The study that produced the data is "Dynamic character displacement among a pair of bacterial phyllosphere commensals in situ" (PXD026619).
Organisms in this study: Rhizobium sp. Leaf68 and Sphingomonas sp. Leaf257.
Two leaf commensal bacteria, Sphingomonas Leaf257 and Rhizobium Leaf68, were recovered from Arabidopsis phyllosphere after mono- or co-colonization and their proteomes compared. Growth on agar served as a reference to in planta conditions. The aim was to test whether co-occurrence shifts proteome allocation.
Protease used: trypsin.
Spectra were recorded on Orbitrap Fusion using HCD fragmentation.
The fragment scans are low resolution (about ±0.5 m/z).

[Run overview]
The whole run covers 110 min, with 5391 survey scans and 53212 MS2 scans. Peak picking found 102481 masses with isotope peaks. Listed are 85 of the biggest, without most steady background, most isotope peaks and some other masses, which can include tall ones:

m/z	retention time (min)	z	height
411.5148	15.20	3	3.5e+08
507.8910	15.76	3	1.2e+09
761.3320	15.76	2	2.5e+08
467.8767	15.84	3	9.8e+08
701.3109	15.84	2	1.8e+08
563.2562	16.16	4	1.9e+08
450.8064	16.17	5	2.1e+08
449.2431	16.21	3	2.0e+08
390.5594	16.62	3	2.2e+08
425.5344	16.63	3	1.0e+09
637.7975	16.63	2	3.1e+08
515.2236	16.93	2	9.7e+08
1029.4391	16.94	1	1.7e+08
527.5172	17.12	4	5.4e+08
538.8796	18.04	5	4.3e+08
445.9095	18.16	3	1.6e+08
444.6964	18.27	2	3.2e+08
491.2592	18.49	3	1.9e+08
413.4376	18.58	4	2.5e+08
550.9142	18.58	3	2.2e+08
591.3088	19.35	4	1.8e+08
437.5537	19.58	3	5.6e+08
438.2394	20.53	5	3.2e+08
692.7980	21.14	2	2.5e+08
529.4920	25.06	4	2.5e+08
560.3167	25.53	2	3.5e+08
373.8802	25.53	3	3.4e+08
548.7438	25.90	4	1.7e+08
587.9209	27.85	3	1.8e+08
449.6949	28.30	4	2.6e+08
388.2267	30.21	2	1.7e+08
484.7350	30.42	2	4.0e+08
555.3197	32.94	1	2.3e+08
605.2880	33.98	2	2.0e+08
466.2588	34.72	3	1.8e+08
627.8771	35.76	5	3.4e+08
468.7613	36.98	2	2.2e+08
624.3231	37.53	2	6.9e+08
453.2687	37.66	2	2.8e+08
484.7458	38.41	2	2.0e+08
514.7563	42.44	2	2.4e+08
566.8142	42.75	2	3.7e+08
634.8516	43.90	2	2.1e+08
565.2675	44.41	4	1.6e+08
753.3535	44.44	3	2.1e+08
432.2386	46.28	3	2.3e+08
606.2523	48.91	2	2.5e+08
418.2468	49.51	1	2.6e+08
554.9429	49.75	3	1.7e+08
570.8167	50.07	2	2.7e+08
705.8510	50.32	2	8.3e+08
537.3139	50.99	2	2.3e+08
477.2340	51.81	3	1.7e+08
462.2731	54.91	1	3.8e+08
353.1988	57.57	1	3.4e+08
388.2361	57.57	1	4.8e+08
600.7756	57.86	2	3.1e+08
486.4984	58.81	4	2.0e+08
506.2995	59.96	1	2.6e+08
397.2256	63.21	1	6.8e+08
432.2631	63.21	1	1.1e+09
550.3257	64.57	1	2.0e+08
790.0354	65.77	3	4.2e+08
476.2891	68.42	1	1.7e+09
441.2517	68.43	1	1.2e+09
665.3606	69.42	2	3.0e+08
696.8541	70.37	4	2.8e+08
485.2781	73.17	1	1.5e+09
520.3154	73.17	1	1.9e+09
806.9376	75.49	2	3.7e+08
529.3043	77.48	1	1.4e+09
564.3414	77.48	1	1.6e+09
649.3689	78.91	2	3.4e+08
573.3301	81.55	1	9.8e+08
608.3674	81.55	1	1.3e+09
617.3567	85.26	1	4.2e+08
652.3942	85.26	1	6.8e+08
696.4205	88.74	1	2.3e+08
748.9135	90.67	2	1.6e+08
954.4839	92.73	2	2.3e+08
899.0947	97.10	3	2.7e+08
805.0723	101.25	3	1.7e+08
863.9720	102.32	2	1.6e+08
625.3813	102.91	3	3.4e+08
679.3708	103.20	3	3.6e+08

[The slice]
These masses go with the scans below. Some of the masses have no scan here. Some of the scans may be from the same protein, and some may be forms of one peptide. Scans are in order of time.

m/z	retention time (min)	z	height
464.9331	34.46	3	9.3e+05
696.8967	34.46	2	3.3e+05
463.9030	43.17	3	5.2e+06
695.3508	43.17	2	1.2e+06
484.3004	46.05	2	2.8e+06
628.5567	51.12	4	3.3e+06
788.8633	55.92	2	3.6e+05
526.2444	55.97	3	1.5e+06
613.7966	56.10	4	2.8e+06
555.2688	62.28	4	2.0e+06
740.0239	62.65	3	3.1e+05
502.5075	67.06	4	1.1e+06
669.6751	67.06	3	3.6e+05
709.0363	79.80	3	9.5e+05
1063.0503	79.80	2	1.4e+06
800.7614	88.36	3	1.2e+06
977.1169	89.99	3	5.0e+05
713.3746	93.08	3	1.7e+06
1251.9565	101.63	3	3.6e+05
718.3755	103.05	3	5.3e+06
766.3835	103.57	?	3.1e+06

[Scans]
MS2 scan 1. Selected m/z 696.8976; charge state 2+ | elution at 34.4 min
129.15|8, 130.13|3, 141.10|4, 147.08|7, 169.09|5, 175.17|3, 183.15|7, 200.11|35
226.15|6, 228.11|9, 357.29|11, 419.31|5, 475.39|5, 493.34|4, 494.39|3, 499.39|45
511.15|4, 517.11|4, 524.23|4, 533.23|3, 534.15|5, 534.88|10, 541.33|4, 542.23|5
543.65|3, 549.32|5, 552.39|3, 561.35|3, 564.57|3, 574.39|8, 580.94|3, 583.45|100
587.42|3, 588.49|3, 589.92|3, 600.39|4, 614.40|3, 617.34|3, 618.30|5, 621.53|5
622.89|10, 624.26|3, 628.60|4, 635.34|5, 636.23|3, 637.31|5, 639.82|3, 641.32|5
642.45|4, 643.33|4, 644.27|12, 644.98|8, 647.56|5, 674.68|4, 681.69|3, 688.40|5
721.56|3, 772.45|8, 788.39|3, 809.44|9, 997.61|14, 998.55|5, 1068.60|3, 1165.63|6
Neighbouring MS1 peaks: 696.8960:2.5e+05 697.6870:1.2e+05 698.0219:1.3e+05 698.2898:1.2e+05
Best match: NIPAPKGDATAPLK (confidence 99%)
From: Elongation factor 4 (lepA, A0A7Y7QSE3, Sphingomonas sanguinis)
Marked peaks: y1-H2O at 129.15; y1 at 147.08; a2 at 200.11; b2 at 228.11; y3 at 357.29; b5-H2O at 475.39; b5 at 493.34; y10++ at 499.39; y11++ at 534.88; y12++ at 583.45; y6 at 600.39; b6 at 621.53; y8 at 772.45; y10 at 997.61; y10 13C at 998.55; y11 at 1068.60; y12 at 1165.63

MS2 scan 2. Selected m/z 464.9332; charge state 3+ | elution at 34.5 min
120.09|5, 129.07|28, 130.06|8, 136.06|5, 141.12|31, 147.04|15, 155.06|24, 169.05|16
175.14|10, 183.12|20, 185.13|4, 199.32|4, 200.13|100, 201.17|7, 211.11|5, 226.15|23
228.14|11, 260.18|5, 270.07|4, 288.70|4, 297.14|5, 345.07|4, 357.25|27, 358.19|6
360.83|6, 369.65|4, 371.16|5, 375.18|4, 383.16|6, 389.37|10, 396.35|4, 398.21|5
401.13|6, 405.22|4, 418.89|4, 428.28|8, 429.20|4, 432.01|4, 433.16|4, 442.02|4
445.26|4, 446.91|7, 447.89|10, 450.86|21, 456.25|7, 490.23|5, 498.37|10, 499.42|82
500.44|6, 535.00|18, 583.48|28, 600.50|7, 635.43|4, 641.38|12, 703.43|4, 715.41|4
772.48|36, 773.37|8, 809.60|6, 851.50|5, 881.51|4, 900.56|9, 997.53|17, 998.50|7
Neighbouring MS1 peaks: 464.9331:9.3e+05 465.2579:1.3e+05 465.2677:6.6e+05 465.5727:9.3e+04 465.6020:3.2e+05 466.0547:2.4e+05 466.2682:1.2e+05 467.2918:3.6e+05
Same neutral mass as scan 1, in a different charge state and at about the same time. The peaks in common include scan 1's y1, y3, y6, y8, y10, y10++, y11++ and y12++.
Best match: NIPAPKGDATAPLK (confidence 99%)
From: Elongation factor 4 (lepA, A0A7Y7QSE3, Sphingomonas sanguinis)
Marked peaks: y1-H2O at 129.07; y1 at 147.04; a2 at 200.13; b2-NH3 at 211.11; b2 at 228.14; y2 at 260.18; a3 at 297.14; y3 at 357.25; y12+++ at 389.37; b4 at 396.35; y4 at 428.28; y9++ at 450.86; y10++ at 499.42; y11++ at 535.00; y12++ at 583.48; y6 at 600.50; y7 at 715.41; y8 at 772.48; y8 13C at 773.37; y9 at 900.56; y10 at 997.53; y10 13C at 998.50

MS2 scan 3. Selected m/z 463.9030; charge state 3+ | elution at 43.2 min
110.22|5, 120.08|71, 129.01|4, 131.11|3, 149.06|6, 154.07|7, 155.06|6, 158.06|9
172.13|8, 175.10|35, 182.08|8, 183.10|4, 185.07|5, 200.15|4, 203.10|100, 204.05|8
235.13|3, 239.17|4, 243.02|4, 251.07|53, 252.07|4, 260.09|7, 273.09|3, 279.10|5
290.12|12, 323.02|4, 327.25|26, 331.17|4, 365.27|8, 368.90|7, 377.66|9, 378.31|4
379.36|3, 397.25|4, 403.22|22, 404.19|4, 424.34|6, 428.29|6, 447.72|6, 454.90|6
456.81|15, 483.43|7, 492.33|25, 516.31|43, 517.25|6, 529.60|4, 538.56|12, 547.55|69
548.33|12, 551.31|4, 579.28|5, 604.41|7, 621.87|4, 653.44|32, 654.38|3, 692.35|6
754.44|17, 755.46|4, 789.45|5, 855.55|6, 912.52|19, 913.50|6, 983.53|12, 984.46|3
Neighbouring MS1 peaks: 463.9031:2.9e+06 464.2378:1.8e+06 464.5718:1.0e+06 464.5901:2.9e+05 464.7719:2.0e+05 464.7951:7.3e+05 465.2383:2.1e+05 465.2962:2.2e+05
Best match: FMQAGTTHLIDR (confidence 99%)
From: Elongation factor 4 (lepA, A0A7Y7QSE3, Sphingomonas sanguinis)
Marked peaks: Imm-H at 110.22; Imm-F at 120.08; y1-NH3 at 158.06; y1 at 175.10; a2 at 251.07; y2-NH3 at 273.09; b2 at 279.10; y2 at 290.12; y5++ at 327.25; y6++ at 377.66; y3 at 403.22; y3 13C at 404.19; y7++ at 428.29; y8++ at 456.81; y9++ at 492.33; y4 at 516.31; y11++ at 621.87; y5 at 653.44; y5 13C at 654.38; y6 at 754.44; y6 13C at 755.46; y7 at 855.55; y8 at 912.52; y8 13C at 913.50; y9 at 983.53; y9 13C at 984.46

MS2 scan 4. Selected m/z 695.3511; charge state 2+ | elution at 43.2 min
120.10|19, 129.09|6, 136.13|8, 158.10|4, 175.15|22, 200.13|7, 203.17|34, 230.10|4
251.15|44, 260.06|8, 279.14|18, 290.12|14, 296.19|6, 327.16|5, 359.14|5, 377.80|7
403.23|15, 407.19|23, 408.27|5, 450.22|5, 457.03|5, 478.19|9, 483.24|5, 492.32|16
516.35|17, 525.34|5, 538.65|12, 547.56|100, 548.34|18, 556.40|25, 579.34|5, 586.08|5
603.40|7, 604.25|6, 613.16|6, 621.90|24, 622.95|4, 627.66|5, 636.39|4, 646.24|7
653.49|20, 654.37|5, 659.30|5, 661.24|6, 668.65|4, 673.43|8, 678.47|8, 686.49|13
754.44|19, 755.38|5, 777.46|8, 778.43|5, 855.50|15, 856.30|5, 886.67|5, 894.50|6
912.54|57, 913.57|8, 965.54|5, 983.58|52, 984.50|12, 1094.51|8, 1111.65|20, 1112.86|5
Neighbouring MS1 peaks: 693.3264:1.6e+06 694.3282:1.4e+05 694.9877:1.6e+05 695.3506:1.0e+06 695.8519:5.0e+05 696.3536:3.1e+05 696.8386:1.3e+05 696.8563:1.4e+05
The same neutral mass as scan 3, in a different charge state and at about the same time. Recurring here: that scan's y5, y6, y6++, y7, y8, y9, y9++ and y11++.
Best match: FMQAGTTHLIDR (confidence 99%)
From: Elongation factor 4 (lepA, A0A7Y7QSE3, Sphingomonas sanguinis)
Marked peaks: y1-NH3 at 158.10; y1 at 175.15; a2 at 251.15; b2 at 279.14; y2 at 290.12; y6++ at 377.80; y3 at 403.23; b3 at 407.19; b3 13C at 408.27; a4 at 450.22; b4 at 478.19; y9++ at 492.32; y4 at 516.35; y10-H2O++ at 547.56; y10++ at 556.40; y11++ at 621.90; y5 at 653.49; y5 13C at 654.37; p-H2O++ at 686.49; y6 at 754.44; y6 13C at 755.38; y7 at 855.50; y8-H2O at 894.50; y8 at 912.54; y8 13C at 913.57; y9-H2O at 965.54; y9 at 983.58; y9 13C at 984.50; y10-NH3 at 1094.51; y10 at 1111.65

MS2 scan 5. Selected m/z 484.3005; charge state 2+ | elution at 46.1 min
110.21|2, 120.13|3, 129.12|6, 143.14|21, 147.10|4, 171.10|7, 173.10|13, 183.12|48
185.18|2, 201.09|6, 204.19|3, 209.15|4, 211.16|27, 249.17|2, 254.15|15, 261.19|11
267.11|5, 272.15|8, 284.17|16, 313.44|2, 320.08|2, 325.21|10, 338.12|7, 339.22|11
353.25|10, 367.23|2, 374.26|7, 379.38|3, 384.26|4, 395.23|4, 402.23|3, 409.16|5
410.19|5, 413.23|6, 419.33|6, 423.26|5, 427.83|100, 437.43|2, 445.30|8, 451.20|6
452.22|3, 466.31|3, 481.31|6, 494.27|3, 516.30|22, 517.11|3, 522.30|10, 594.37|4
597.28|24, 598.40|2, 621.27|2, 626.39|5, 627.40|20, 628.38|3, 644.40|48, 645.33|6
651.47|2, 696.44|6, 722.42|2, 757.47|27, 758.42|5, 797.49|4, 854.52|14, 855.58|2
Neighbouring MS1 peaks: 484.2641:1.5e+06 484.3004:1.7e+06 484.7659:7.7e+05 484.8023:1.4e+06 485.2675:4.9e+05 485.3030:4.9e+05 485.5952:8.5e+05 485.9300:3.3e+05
Best match: IPIQAAIGGK (confidence 99%)
From: Elongation factor 4 (lepA, A0A7Y7QSE3, Sphingomonas sanguinis)
Marked peaks: y1-H2O at 129.12; y1 at 147.10; a2 at 183.12; y2 at 204.19; b2 at 211.16; y3 at 261.19; y4 at 374.26; y9++ at 427.83; y5 at 445.30; y6 at 516.30; y6 13C at 517.11; b6 at 594.37; y7-H2O at 626.39; y7-NH3 at 627.40; y7-NH3 13C at 628.38; y7 at 644.40; y7 13C at 645.33; y8 at 757.47; y8 13C at 758.42; y9 at 854.52; y9 13C at 855.58

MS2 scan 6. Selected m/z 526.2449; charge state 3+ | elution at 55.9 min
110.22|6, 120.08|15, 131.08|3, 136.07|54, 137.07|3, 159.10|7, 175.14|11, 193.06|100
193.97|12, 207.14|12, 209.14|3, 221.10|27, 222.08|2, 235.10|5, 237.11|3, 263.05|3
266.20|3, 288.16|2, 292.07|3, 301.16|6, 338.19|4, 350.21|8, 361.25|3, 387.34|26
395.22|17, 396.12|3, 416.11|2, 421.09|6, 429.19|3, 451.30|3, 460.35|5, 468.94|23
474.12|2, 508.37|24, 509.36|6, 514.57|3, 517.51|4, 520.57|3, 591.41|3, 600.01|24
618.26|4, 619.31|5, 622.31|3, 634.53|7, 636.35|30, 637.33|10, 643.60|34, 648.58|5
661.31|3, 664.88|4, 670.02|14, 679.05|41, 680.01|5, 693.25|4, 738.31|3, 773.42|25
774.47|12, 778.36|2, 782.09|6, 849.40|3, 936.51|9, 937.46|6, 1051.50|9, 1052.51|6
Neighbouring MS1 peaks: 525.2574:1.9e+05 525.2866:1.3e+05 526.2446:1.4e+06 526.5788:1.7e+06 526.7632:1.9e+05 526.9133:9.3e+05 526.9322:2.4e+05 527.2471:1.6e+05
Best match: GYASFDYHQIGYR (confidence 99%)
From: Elongation factor 4 (lepA, A0A7Y7QSE3, Sphingomonas sanguinis)
Marked peaks: Imm-H at 110.22; Imm-F at 120.08; Imm-Y at 136.07; y1 at 175.14; a2 at 193.06; b2 at 221.10; b3 at 292.07; y2 at 338.19; b4-H2O at 361.25; y6++ at 387.34; y3 at 395.22; y3 13C at 396.12; y7++ at 468.94; y4 at 508.37; y4 13C at 509.36; y9++ at 600.01; y5-NH3 at 619.31; y5 at 636.35; y5 13C at 637.33; y10++ at 643.60; y11-H2O++ at 670.02; y11++ at 679.05; y6 at 773.42; y6 13C at 774.47; y7 at 936.51; y7 13C at 937.46; y8 at 1051.50; y8 13C at 1052.51

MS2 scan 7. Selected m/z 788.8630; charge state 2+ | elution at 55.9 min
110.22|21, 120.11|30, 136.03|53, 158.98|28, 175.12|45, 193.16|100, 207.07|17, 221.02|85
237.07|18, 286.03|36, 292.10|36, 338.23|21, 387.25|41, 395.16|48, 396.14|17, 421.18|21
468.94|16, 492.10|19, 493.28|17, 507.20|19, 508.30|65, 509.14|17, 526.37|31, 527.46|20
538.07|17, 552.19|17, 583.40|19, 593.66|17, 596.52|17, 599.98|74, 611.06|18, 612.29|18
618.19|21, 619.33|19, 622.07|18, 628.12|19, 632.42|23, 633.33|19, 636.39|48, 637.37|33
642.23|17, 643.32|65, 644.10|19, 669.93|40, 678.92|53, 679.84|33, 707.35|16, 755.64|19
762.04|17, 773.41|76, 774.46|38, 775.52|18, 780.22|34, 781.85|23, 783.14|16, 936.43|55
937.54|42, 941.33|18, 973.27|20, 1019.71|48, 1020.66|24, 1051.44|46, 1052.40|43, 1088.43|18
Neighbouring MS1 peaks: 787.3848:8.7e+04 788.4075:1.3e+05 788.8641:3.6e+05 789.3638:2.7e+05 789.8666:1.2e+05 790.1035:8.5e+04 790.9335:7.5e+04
The same neutral mass as scan 6, in a different charge state and at about the same time. Shared peaks include that scan's y6, y6++, y7, y7++, y8, y9++, y10++ and y11++.
Best match: GYASFDYHQIGYR (confidence 99%)
From: Elongation factor 4 (lepA, A0A7Y7QSE3, Sphingomonas sanguinis)
Marked peaks: Imm-F at 120.11; Imm-Y at 136.03; y1 at 175.12; a2 at 193.16; b2 at 221.02; b3 at 292.10; y2 at 338.23; y6++ at 387.25; y3 at 395.16; y3 13C at 396.14; y7++ at 468.94; y4 at 508.30; y4 13C at 509.14; y8++ or b5 at 526.37; y9++ at 599.98; y5 at 636.39; y10++ at 643.32; y11++ at 678.92; y6 at 773.41; y6 13C at 774.46; p-H2O++ at 780.22; y7 at 936.43; y7 13C at 937.54; b8 at 941.33; y8 at 1051.44

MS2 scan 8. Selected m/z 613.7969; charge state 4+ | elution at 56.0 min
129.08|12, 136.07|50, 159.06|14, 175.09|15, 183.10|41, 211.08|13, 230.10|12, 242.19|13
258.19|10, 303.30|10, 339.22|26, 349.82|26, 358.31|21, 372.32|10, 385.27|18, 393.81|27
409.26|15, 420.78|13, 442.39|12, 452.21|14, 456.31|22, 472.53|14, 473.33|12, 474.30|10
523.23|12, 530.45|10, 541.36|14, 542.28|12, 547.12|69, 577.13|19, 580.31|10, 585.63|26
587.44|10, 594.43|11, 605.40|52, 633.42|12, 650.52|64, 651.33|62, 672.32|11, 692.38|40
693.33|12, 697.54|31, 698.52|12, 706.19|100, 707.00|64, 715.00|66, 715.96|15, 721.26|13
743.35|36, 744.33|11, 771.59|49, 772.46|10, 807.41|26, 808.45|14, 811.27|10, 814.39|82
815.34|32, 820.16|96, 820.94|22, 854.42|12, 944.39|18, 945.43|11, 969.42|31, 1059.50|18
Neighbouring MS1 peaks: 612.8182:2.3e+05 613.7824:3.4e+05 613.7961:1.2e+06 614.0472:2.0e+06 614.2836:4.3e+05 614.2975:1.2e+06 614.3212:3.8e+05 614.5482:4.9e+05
Best match: YQAHGDAAPIQLQDHDSPVSFR (confidence 99%)
From: DUF1080 domain-containing protein (N4G62_07590, A0ABU5LPQ4, Sphingomonas sanguinis)
Marked peaks: Imm-Y at 136.07; y1 at 175.09; y5++ at 303.30; b7++ at 372.32; y3 at 409.26; b9++ at 456.31; y9++ at 530.45; y14+++ at 547.12; b11++ at 577.13; y10++ or y16+++ at 594.43; y5 at 605.40; b12++ at 633.42; b6 at 672.32; y6 at 692.38; y6 13C at 693.33; b13++ at 697.54; y12++ at 715.00; b7 at 743.35; b7 13C at 744.33; y13++ at 771.59; y7 at 807.41; y7 13C at 808.45; b8 at 814.39; b8 13C at 815.34; y14++ at 820.16; y8 at 944.39; y8 13C at 945.43; y9 at 1059.50

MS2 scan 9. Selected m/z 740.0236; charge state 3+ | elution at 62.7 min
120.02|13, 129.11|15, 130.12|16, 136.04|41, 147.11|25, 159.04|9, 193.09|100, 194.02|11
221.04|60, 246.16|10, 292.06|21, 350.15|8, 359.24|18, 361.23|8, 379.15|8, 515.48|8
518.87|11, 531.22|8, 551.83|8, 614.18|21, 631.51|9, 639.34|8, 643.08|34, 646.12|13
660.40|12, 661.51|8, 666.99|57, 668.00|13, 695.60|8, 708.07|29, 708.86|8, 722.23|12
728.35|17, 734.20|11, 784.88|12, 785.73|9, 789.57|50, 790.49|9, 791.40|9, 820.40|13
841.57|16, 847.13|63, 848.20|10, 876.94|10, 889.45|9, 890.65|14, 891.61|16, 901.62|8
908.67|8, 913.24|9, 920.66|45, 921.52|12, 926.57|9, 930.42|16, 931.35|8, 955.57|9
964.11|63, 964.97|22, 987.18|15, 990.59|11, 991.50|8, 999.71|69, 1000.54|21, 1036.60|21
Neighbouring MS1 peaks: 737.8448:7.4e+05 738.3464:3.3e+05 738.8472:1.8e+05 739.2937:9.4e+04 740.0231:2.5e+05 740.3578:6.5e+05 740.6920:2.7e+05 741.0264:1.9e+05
Relative to scan 6, this peptide measures about 641.34 Da heavier. Recurring here: that scan's b2 and b3. Shifted by that mass, divided by the ion's charge: that scan's y6++ to 708.07 (y12++ here), y7++ to 789.57 (y13++ here), y9++ to 920.66 (y15++ here), y10++ to 964.11 (y16++ here), y11++ to 999.71 (y17++ here).
Best match: GYASFDYHQIGYREGDLVK (confidence 99%)
From: Elongation factor 4 (lepA, A0A7Y7QSE3, Sphingomonas sanguinis)
Marked peaks: Imm-F at 120.02; y1-H2O at 129.11; Imm-Y at 136.04; y1 at 147.11; a2 at 193.09; b2 at 221.04; y2 at 246.16; b3 at 292.06; y3 at 359.24; b4-H2O at 361.23; b4 at 379.15; y9++ at 518.87; y5 at 531.22; y11++ at 639.34; y16+++ at 643.08; y6 at 660.40; y17+++ at 666.99; y12++ at 708.07; p-H2O+++ at 734.20; y13++ at 789.57; y14++ at 847.13; y15++ at 920.66; b16++ at 930.42; y16++ at 964.11; b17++ at 987.18; y17-H2O++ at 990.59; y17++ at 999.71; y9 or b18++ at 1036.60

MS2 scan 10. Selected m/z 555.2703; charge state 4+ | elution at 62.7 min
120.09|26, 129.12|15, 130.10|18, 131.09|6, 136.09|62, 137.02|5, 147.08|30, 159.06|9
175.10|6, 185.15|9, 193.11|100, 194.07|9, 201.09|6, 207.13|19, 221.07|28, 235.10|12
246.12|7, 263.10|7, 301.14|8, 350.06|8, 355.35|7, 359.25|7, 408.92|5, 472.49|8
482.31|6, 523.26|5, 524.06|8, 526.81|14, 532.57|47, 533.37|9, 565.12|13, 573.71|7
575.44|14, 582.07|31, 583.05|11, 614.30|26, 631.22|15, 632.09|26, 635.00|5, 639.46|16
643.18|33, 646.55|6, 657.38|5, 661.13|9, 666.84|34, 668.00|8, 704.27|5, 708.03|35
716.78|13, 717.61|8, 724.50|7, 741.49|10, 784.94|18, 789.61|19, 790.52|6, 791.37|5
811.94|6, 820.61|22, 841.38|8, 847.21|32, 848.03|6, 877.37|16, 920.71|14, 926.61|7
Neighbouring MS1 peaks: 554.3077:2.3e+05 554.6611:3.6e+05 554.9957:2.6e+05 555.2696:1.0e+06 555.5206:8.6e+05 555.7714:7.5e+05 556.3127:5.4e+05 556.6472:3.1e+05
Same neutral mass as scan 9, at another charge and at about the same time. The peaks in common include that scan's y3, y11++, y12++, y13++, y14++, y15++, y16+++ and y17+++.
Best match: GYASFDYHQIGYREGDLVK (confidence 99%)
From: Elongation factor 4 (lepA, A0A7Y7QSE3, Sphingomonas sanguinis)
Marked peaks: Imm-F at 120.09; y1-H2O at 129.12; y1-NH3 at 130.10; Imm-Y at 136.09; y1 at 147.08; a2 at 193.11; b2 at 221.07; y2 at 246.12; y3 at 359.25; y7++ at 408.92; y14+++ at 565.12; y10++ at 575.44; y15+++ at 614.30; y11++ at 639.46; y16+++ at 643.18; y17+++ at 666.84; y12++ at 708.03; y13++ at 789.61; y14++ at 847.21; y15++ at 920.71

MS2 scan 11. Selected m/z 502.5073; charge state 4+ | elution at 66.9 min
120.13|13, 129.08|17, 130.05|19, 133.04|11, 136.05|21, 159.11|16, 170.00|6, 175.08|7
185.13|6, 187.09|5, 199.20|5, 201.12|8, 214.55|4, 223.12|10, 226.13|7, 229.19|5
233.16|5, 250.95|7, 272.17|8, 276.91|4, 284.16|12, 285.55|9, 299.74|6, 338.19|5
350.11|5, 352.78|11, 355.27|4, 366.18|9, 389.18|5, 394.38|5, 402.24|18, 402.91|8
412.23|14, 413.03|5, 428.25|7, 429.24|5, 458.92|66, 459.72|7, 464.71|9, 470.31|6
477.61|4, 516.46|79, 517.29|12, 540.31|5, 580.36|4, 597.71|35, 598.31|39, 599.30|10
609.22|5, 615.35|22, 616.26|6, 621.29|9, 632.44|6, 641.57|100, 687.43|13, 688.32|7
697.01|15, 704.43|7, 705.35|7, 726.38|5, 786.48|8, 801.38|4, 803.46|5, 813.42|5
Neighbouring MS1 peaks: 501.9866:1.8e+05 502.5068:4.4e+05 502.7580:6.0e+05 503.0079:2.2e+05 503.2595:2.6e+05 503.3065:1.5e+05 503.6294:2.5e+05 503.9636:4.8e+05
Best match: KPGEWQSYDIVFERPR (confidence 99%)
From: DUF1080 domain-containing protein (N4G62_07590, A0ABU5LPQ4, Sphingomonas sanguinis)
Marked peaks: Imm-F at 120.13; Imm-Y at 136.05; Imm-W at 159.11; y1 at 175.08; b2 at 226.13; y2 at 272.17; y5++ at 352.78; y6++ at 402.24; b4 at 412.23; y3 at 428.25; y7++ at 458.92; y8++ at 516.46; y4-NH3 at 540.31; b5-H2O at 580.36; y9++ at 597.71; b5 at 598.31; b5 13C at 599.30; y10++ at 641.57; y5-NH3 at 687.43; y5-NH3 13C at 688.32; y5 at 704.43; y11++ at 705.35; b6 at 726.38; y6 at 803.46; b7 at 813.42

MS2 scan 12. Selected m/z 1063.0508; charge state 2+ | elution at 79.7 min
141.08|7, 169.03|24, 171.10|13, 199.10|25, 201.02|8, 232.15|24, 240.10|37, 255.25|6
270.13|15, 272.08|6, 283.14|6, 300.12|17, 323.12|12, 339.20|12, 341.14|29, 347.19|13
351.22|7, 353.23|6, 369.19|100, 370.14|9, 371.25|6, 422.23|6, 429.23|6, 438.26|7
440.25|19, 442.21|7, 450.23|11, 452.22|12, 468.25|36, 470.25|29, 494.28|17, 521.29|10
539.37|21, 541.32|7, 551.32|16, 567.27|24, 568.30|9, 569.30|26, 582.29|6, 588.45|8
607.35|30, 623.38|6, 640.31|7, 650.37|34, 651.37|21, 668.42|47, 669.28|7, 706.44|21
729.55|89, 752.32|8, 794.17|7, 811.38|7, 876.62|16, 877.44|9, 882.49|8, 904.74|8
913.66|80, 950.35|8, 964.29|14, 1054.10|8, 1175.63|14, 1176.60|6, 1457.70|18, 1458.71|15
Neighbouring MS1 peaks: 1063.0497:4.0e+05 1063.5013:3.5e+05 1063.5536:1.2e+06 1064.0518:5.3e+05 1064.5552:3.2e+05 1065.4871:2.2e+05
Best match: VVTPAAQ[Deamidated]PGGAPSDAVVLFDGR (confidence 99%)
From: DUF1080 domain-containing protein (N4G62_07590, A0ABU5LPQ4, Sphingomonas sanguinis)
Marked peaks: a2 at 171.10; b2 at 199.10; y2 at 232.15; a3 at 272.08; b3 at 300.12; y3 at 347.19; a4 at 369.19; a5 at 440.25; b5-H2O at 450.23; b5 at 468.25; y4 at 494.28; b6-H2O at 521.29; b6 at 539.37; y11++ at 588.45; y5 at 607.35; a7 at 640.31; b7-H2O at 650.37; b7 at 668.42; b7 13C at 669.28; y6 at 706.44; y15++ at 729.55; y16++ at 794.17; y8 at 876.62; y8 13C at 877.44; y19++ at 913.66; y20++ at 964.29; p-H2O++ at 1054.10; y11 at 1175.63; y11 13C at 1176.60; y15 at 1457.70; y15 13C at 1458.71

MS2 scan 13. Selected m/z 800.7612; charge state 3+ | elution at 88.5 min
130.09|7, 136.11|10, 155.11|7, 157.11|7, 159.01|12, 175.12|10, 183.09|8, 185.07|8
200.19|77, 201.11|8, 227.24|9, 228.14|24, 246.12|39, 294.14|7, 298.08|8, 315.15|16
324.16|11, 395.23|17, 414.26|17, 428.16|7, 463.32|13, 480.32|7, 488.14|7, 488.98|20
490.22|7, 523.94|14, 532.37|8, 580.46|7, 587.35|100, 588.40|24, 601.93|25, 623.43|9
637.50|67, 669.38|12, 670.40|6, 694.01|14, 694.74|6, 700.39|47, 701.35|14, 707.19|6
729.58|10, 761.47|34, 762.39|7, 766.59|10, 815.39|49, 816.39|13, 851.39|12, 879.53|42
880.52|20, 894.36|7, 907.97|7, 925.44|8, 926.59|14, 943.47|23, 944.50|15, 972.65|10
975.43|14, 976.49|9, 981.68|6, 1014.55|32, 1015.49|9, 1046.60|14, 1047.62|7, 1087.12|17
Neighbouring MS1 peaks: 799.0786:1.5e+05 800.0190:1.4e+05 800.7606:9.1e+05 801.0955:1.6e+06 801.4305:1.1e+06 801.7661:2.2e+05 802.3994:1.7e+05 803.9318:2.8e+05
Best match: NIWVRPLPPEAIAQDLPEDAR (confidence 99%)
From: DUF1080 domain-containing protein (N4G62_07590, A0ABU5LPQ4, Sphingomonas sanguinis)
Marked peaks: y1-H2O at 157.11; Imm-W at 159.01; y1 at 175.12; a2 at 200.19; b2 at 228.14; y2 at 246.12; y5++ at 294.14; b3 at 414.26; b8++ at 488.98; y5 at 587.35; y5 13C at 588.40; b10++ at 601.93; b11++ at 637.50; b5 at 669.38; b5 13C at 670.40; b12++ at 694.01; y6 at 700.39; y6 13C at 701.35; b13++ at 729.58; y14++ at 761.47; b6 at 766.59; y7 at 815.39; y7 13C at 816.39; b15++ at 851.39; b7 at 879.53; b7 13C at 880.52; y8-H2O at 925.44; y8 at 943.47; y9 at 1014.55; y9 13C at 1015.49; y19++ at 1087.12

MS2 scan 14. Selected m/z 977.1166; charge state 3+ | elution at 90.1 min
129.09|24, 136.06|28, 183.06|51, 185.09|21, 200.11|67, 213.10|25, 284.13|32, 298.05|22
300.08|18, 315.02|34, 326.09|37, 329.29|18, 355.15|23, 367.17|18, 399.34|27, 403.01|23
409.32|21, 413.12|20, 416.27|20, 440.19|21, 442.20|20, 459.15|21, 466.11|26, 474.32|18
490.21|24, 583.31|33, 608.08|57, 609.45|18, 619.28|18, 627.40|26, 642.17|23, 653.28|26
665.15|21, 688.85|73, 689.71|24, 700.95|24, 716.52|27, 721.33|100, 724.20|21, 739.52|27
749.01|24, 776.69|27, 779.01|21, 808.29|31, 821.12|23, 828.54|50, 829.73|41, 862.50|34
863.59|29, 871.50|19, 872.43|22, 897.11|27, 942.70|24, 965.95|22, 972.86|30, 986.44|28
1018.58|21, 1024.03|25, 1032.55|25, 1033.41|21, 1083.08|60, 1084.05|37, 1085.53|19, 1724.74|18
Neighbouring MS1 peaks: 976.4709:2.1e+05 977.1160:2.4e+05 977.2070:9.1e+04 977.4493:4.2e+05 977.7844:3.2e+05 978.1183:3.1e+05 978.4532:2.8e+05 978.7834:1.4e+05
Best match: AQDGETYTLNLMDTPGHVDFAYEVSR (confidence 99%)
From: Elongation factor 4 (lepA, A0A7Y7QSE3, Sphingomonas sanguinis)
Marked peaks: Imm-Y at 136.06; b2-NH3 at 183.06; b2 at 200.11; b3-NH3 at 298.05; b3 at 315.02; b4-NH3 at 355.15; y4 at 490.21; y5 at 653.28; y18+++ or y12++ at 688.85; y6 at 724.20; y13++ at 739.52; y15++ at 862.50; y7 at 871.50; y23+++ at 872.43; b18++ at 972.86; y8 at 986.44; y18++ at 1032.55; y19++ at 1083.08; y9 at 1085.53

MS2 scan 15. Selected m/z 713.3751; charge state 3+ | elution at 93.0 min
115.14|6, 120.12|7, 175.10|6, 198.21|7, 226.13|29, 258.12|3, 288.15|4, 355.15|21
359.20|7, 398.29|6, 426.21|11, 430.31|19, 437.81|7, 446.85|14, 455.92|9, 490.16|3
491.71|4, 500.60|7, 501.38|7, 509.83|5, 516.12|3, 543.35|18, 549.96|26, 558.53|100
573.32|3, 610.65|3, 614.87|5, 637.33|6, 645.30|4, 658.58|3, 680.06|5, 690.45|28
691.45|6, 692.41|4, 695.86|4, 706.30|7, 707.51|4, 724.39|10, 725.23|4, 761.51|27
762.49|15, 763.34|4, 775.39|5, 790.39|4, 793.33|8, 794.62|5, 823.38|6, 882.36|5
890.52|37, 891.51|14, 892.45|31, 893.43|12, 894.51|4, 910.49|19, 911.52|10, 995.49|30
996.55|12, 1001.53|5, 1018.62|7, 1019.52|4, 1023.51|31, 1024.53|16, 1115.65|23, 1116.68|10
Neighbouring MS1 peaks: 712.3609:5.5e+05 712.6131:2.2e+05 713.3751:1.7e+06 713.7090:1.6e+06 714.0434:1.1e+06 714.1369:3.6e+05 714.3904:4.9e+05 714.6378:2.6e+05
Best match: MREYGSVSIPQEAFIAALR (confidence 99%)
From: Elongation factor 4 (lepA, A0A7Y7QSE3, Sphingomonas sanguinis)
Marked peaks: Imm-F at 120.12; y1 at 175.10; y3 at 359.20; y4 at 430.31; b8-H2O++ at 446.85; b8++ at 455.92; y9++ at 509.83; y5 at 543.35; y10++ at 558.53; y11++ at 614.87; b5 at 637.33; y12++ at 658.58; y6 at 690.45; y6 13C at 691.45; b6-H2O at 706.30; b6 at 724.39; b6 13C at 725.23; y7 at 761.51; y7 13C at 762.49; b7 at 823.38; y8 at 890.52; y8 13C at 891.51; b8-H2O at 892.45; b8 at 910.49; b8 13C at 911.52; y9-NH3 at 1001.53; y9 at 1018.62; y9 13C at 1019.52; b9 at 1023.51; b9 13C at 1024.53; y10 at 1115.65; y10 13C at 1116.68

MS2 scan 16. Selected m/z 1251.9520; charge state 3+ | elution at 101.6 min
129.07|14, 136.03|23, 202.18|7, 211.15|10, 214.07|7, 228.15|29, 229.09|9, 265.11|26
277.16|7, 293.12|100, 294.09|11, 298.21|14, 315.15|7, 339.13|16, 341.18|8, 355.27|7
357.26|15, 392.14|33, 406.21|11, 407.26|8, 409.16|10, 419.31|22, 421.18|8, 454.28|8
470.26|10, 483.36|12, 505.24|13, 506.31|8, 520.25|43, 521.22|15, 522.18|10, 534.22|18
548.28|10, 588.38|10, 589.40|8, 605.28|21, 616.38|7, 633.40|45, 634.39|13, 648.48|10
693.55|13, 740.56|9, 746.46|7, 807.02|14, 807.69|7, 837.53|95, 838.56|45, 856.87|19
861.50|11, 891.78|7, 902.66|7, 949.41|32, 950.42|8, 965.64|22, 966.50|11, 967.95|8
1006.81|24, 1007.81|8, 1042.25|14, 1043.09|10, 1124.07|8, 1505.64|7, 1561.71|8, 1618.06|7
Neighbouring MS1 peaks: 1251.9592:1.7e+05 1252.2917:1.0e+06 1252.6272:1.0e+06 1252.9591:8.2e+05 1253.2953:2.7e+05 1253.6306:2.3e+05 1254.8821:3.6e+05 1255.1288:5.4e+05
Best match: YEVQILDGYDNPTYADGQVGAVYAWKPPLVNAAR (confidence 90%)
From: DUF1080 domain-containing protein (N4G62_07590, A0ABU5LPQ4, Sphingomonas sanguinis)
Marked peaks: Imm-Y at 136.03; y2-H2O at 228.15; a2 at 265.11; b2 at 293.12; b3 at 392.14; y8++ at 419.31; y9++ at 483.36; b4 at 520.25; b4 13C at 521.22; b5-NH3 at 616.38; b5 at 633.40; b5 13C at 634.39; y12++ at 693.55; y7 at 740.56; b6 at 746.46; y15++ at 807.02; y8 at 837.53; y8 13C at 838.56; b7 at 861.50; y25+++ at 891.78; y18++ or b17-H2O++ at 949.41; y9 at 965.64; y9 13C at 966.50; y19++ at 1006.81; y20++ at 1042.25; y21++ at 1124.07; y29++ at 1561.71; y30++ at 1618.06

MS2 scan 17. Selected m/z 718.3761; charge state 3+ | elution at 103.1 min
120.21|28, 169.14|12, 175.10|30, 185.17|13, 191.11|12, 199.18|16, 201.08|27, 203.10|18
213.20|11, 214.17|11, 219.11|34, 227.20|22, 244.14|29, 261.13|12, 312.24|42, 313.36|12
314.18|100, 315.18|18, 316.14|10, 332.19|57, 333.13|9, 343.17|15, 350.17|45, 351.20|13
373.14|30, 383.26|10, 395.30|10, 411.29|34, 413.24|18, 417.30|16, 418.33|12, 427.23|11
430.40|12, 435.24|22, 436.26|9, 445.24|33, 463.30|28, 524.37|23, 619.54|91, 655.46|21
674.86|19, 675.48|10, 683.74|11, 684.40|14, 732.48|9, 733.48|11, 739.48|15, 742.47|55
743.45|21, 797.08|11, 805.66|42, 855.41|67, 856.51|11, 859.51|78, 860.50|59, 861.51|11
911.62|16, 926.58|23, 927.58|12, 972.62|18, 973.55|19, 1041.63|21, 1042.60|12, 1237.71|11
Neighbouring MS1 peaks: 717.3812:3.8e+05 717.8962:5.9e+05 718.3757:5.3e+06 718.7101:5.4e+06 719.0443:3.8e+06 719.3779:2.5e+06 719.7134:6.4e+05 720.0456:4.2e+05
Best match: MSILVNEEPVDALSMIVHR (confidence 99%)
From: Elongation factor 4 (lepA, A0A7Y7QSE3, Sphingomonas sanguinis)
Marked peaks: y1 at 175.10; a2 at 191.11; b2-H2O at 201.08; b2 at 219.11; y2 at 312.24; b3-H2O at 314.18; b3 at 332.19; y3 at 411.29; a4 at 417.30; b4-H2O at 427.23; b4 at 445.24; y4 at 524.37; y11++ at 619.54; y5 at 655.46; y12-H2O++ or y18+++ at 674.86; y6 at 742.47; y6 13C at 743.45; y14++ at 805.66; y7 or y15++ at 855.41; y16++ at 911.62; y8 at 926.58; y8 13C at 927.58; y9 at 1041.63; y9 13C at 1042.60; y11 at 1237.71

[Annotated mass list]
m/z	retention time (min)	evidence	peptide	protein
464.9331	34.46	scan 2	NIPAPKGDATAPLK	lepA
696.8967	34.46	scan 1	NIPAPKGDATAPLK	lepA
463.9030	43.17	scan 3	FMQAGTTHLIDR	lepA
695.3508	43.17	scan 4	FMQAGTTHLIDR	lepA
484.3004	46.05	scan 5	IPIQAAIGGK	lepA
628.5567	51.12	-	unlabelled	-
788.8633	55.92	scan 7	GYASFDYHQIGYR	lepA
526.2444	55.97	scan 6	GYASFDYHQIGYR	lepA
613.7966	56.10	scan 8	YQAHGDAAPIQLQDHDSPVSFR	DUF1080 domain-containing protein (A0ABU5LPQ4)
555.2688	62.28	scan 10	GYASFDYHQIGYREGDLVK	lepA
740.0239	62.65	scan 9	GYASFDYHQIGYREGDLVK	lepA
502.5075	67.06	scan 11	KPGEWQSYDIVFERPR	DUF1080 domain-containing protein (A0ABU5LPQ4)
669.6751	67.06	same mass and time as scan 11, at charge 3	KPGEWQSYDIVFERPR	DUF1080 domain-containing protein (A0ABU5LPQ4)
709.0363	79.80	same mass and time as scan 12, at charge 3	VVTPAAQ[Deamidated]PGGAPSDAVVLFDGR	DUF1080 domain-containing protein (A0ABU5LPQ4)
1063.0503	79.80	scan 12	VVTPAAQ[Deamidated]PGGAPSDAVVLFDGR	DUF1080 domain-containing protein (A0ABU5LPQ4)
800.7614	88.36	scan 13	NIWVRPLPPEAIAQDLPEDAR	DUF1080 domain-containing protein (A0ABU5LPQ4)
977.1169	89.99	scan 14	AQDGETYTLNLMDTPGHVDFAYEVSR	lepA
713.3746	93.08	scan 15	MREYGSVSIPQEAFIAALR	lepA
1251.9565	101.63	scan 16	YEVQILDGYDNPTYADGQVGAVYAWKPPLVNAAR	DUF1080 domain-containing protein (A0ABU5LPQ4)
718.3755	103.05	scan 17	MSILVNEEPVDALSMIVHR	lepA
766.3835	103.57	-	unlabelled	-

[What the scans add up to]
- Scans 1, 2, 3, 4, 5, 6, 7, 9, 10, 14, 15 and 17: 8 peptides of Elongation factor 4 (lepA, A0A7Y7QSE3, Sphingomonas sanguinis). These scans cover residues 69-94, 183-196, 229-240, 469-506, 531-540 and 580-598 of its 603 residues.
- Scans 8, 11, 12, 13 and 16: 5 peptides of DUF1080 domain-containing protein (N4G62_07590, A0ABU5LPQ4, Sphingomonas sanguinis). These scans cover residues 48-69, 140-189 and 229-271 of its 271 residues.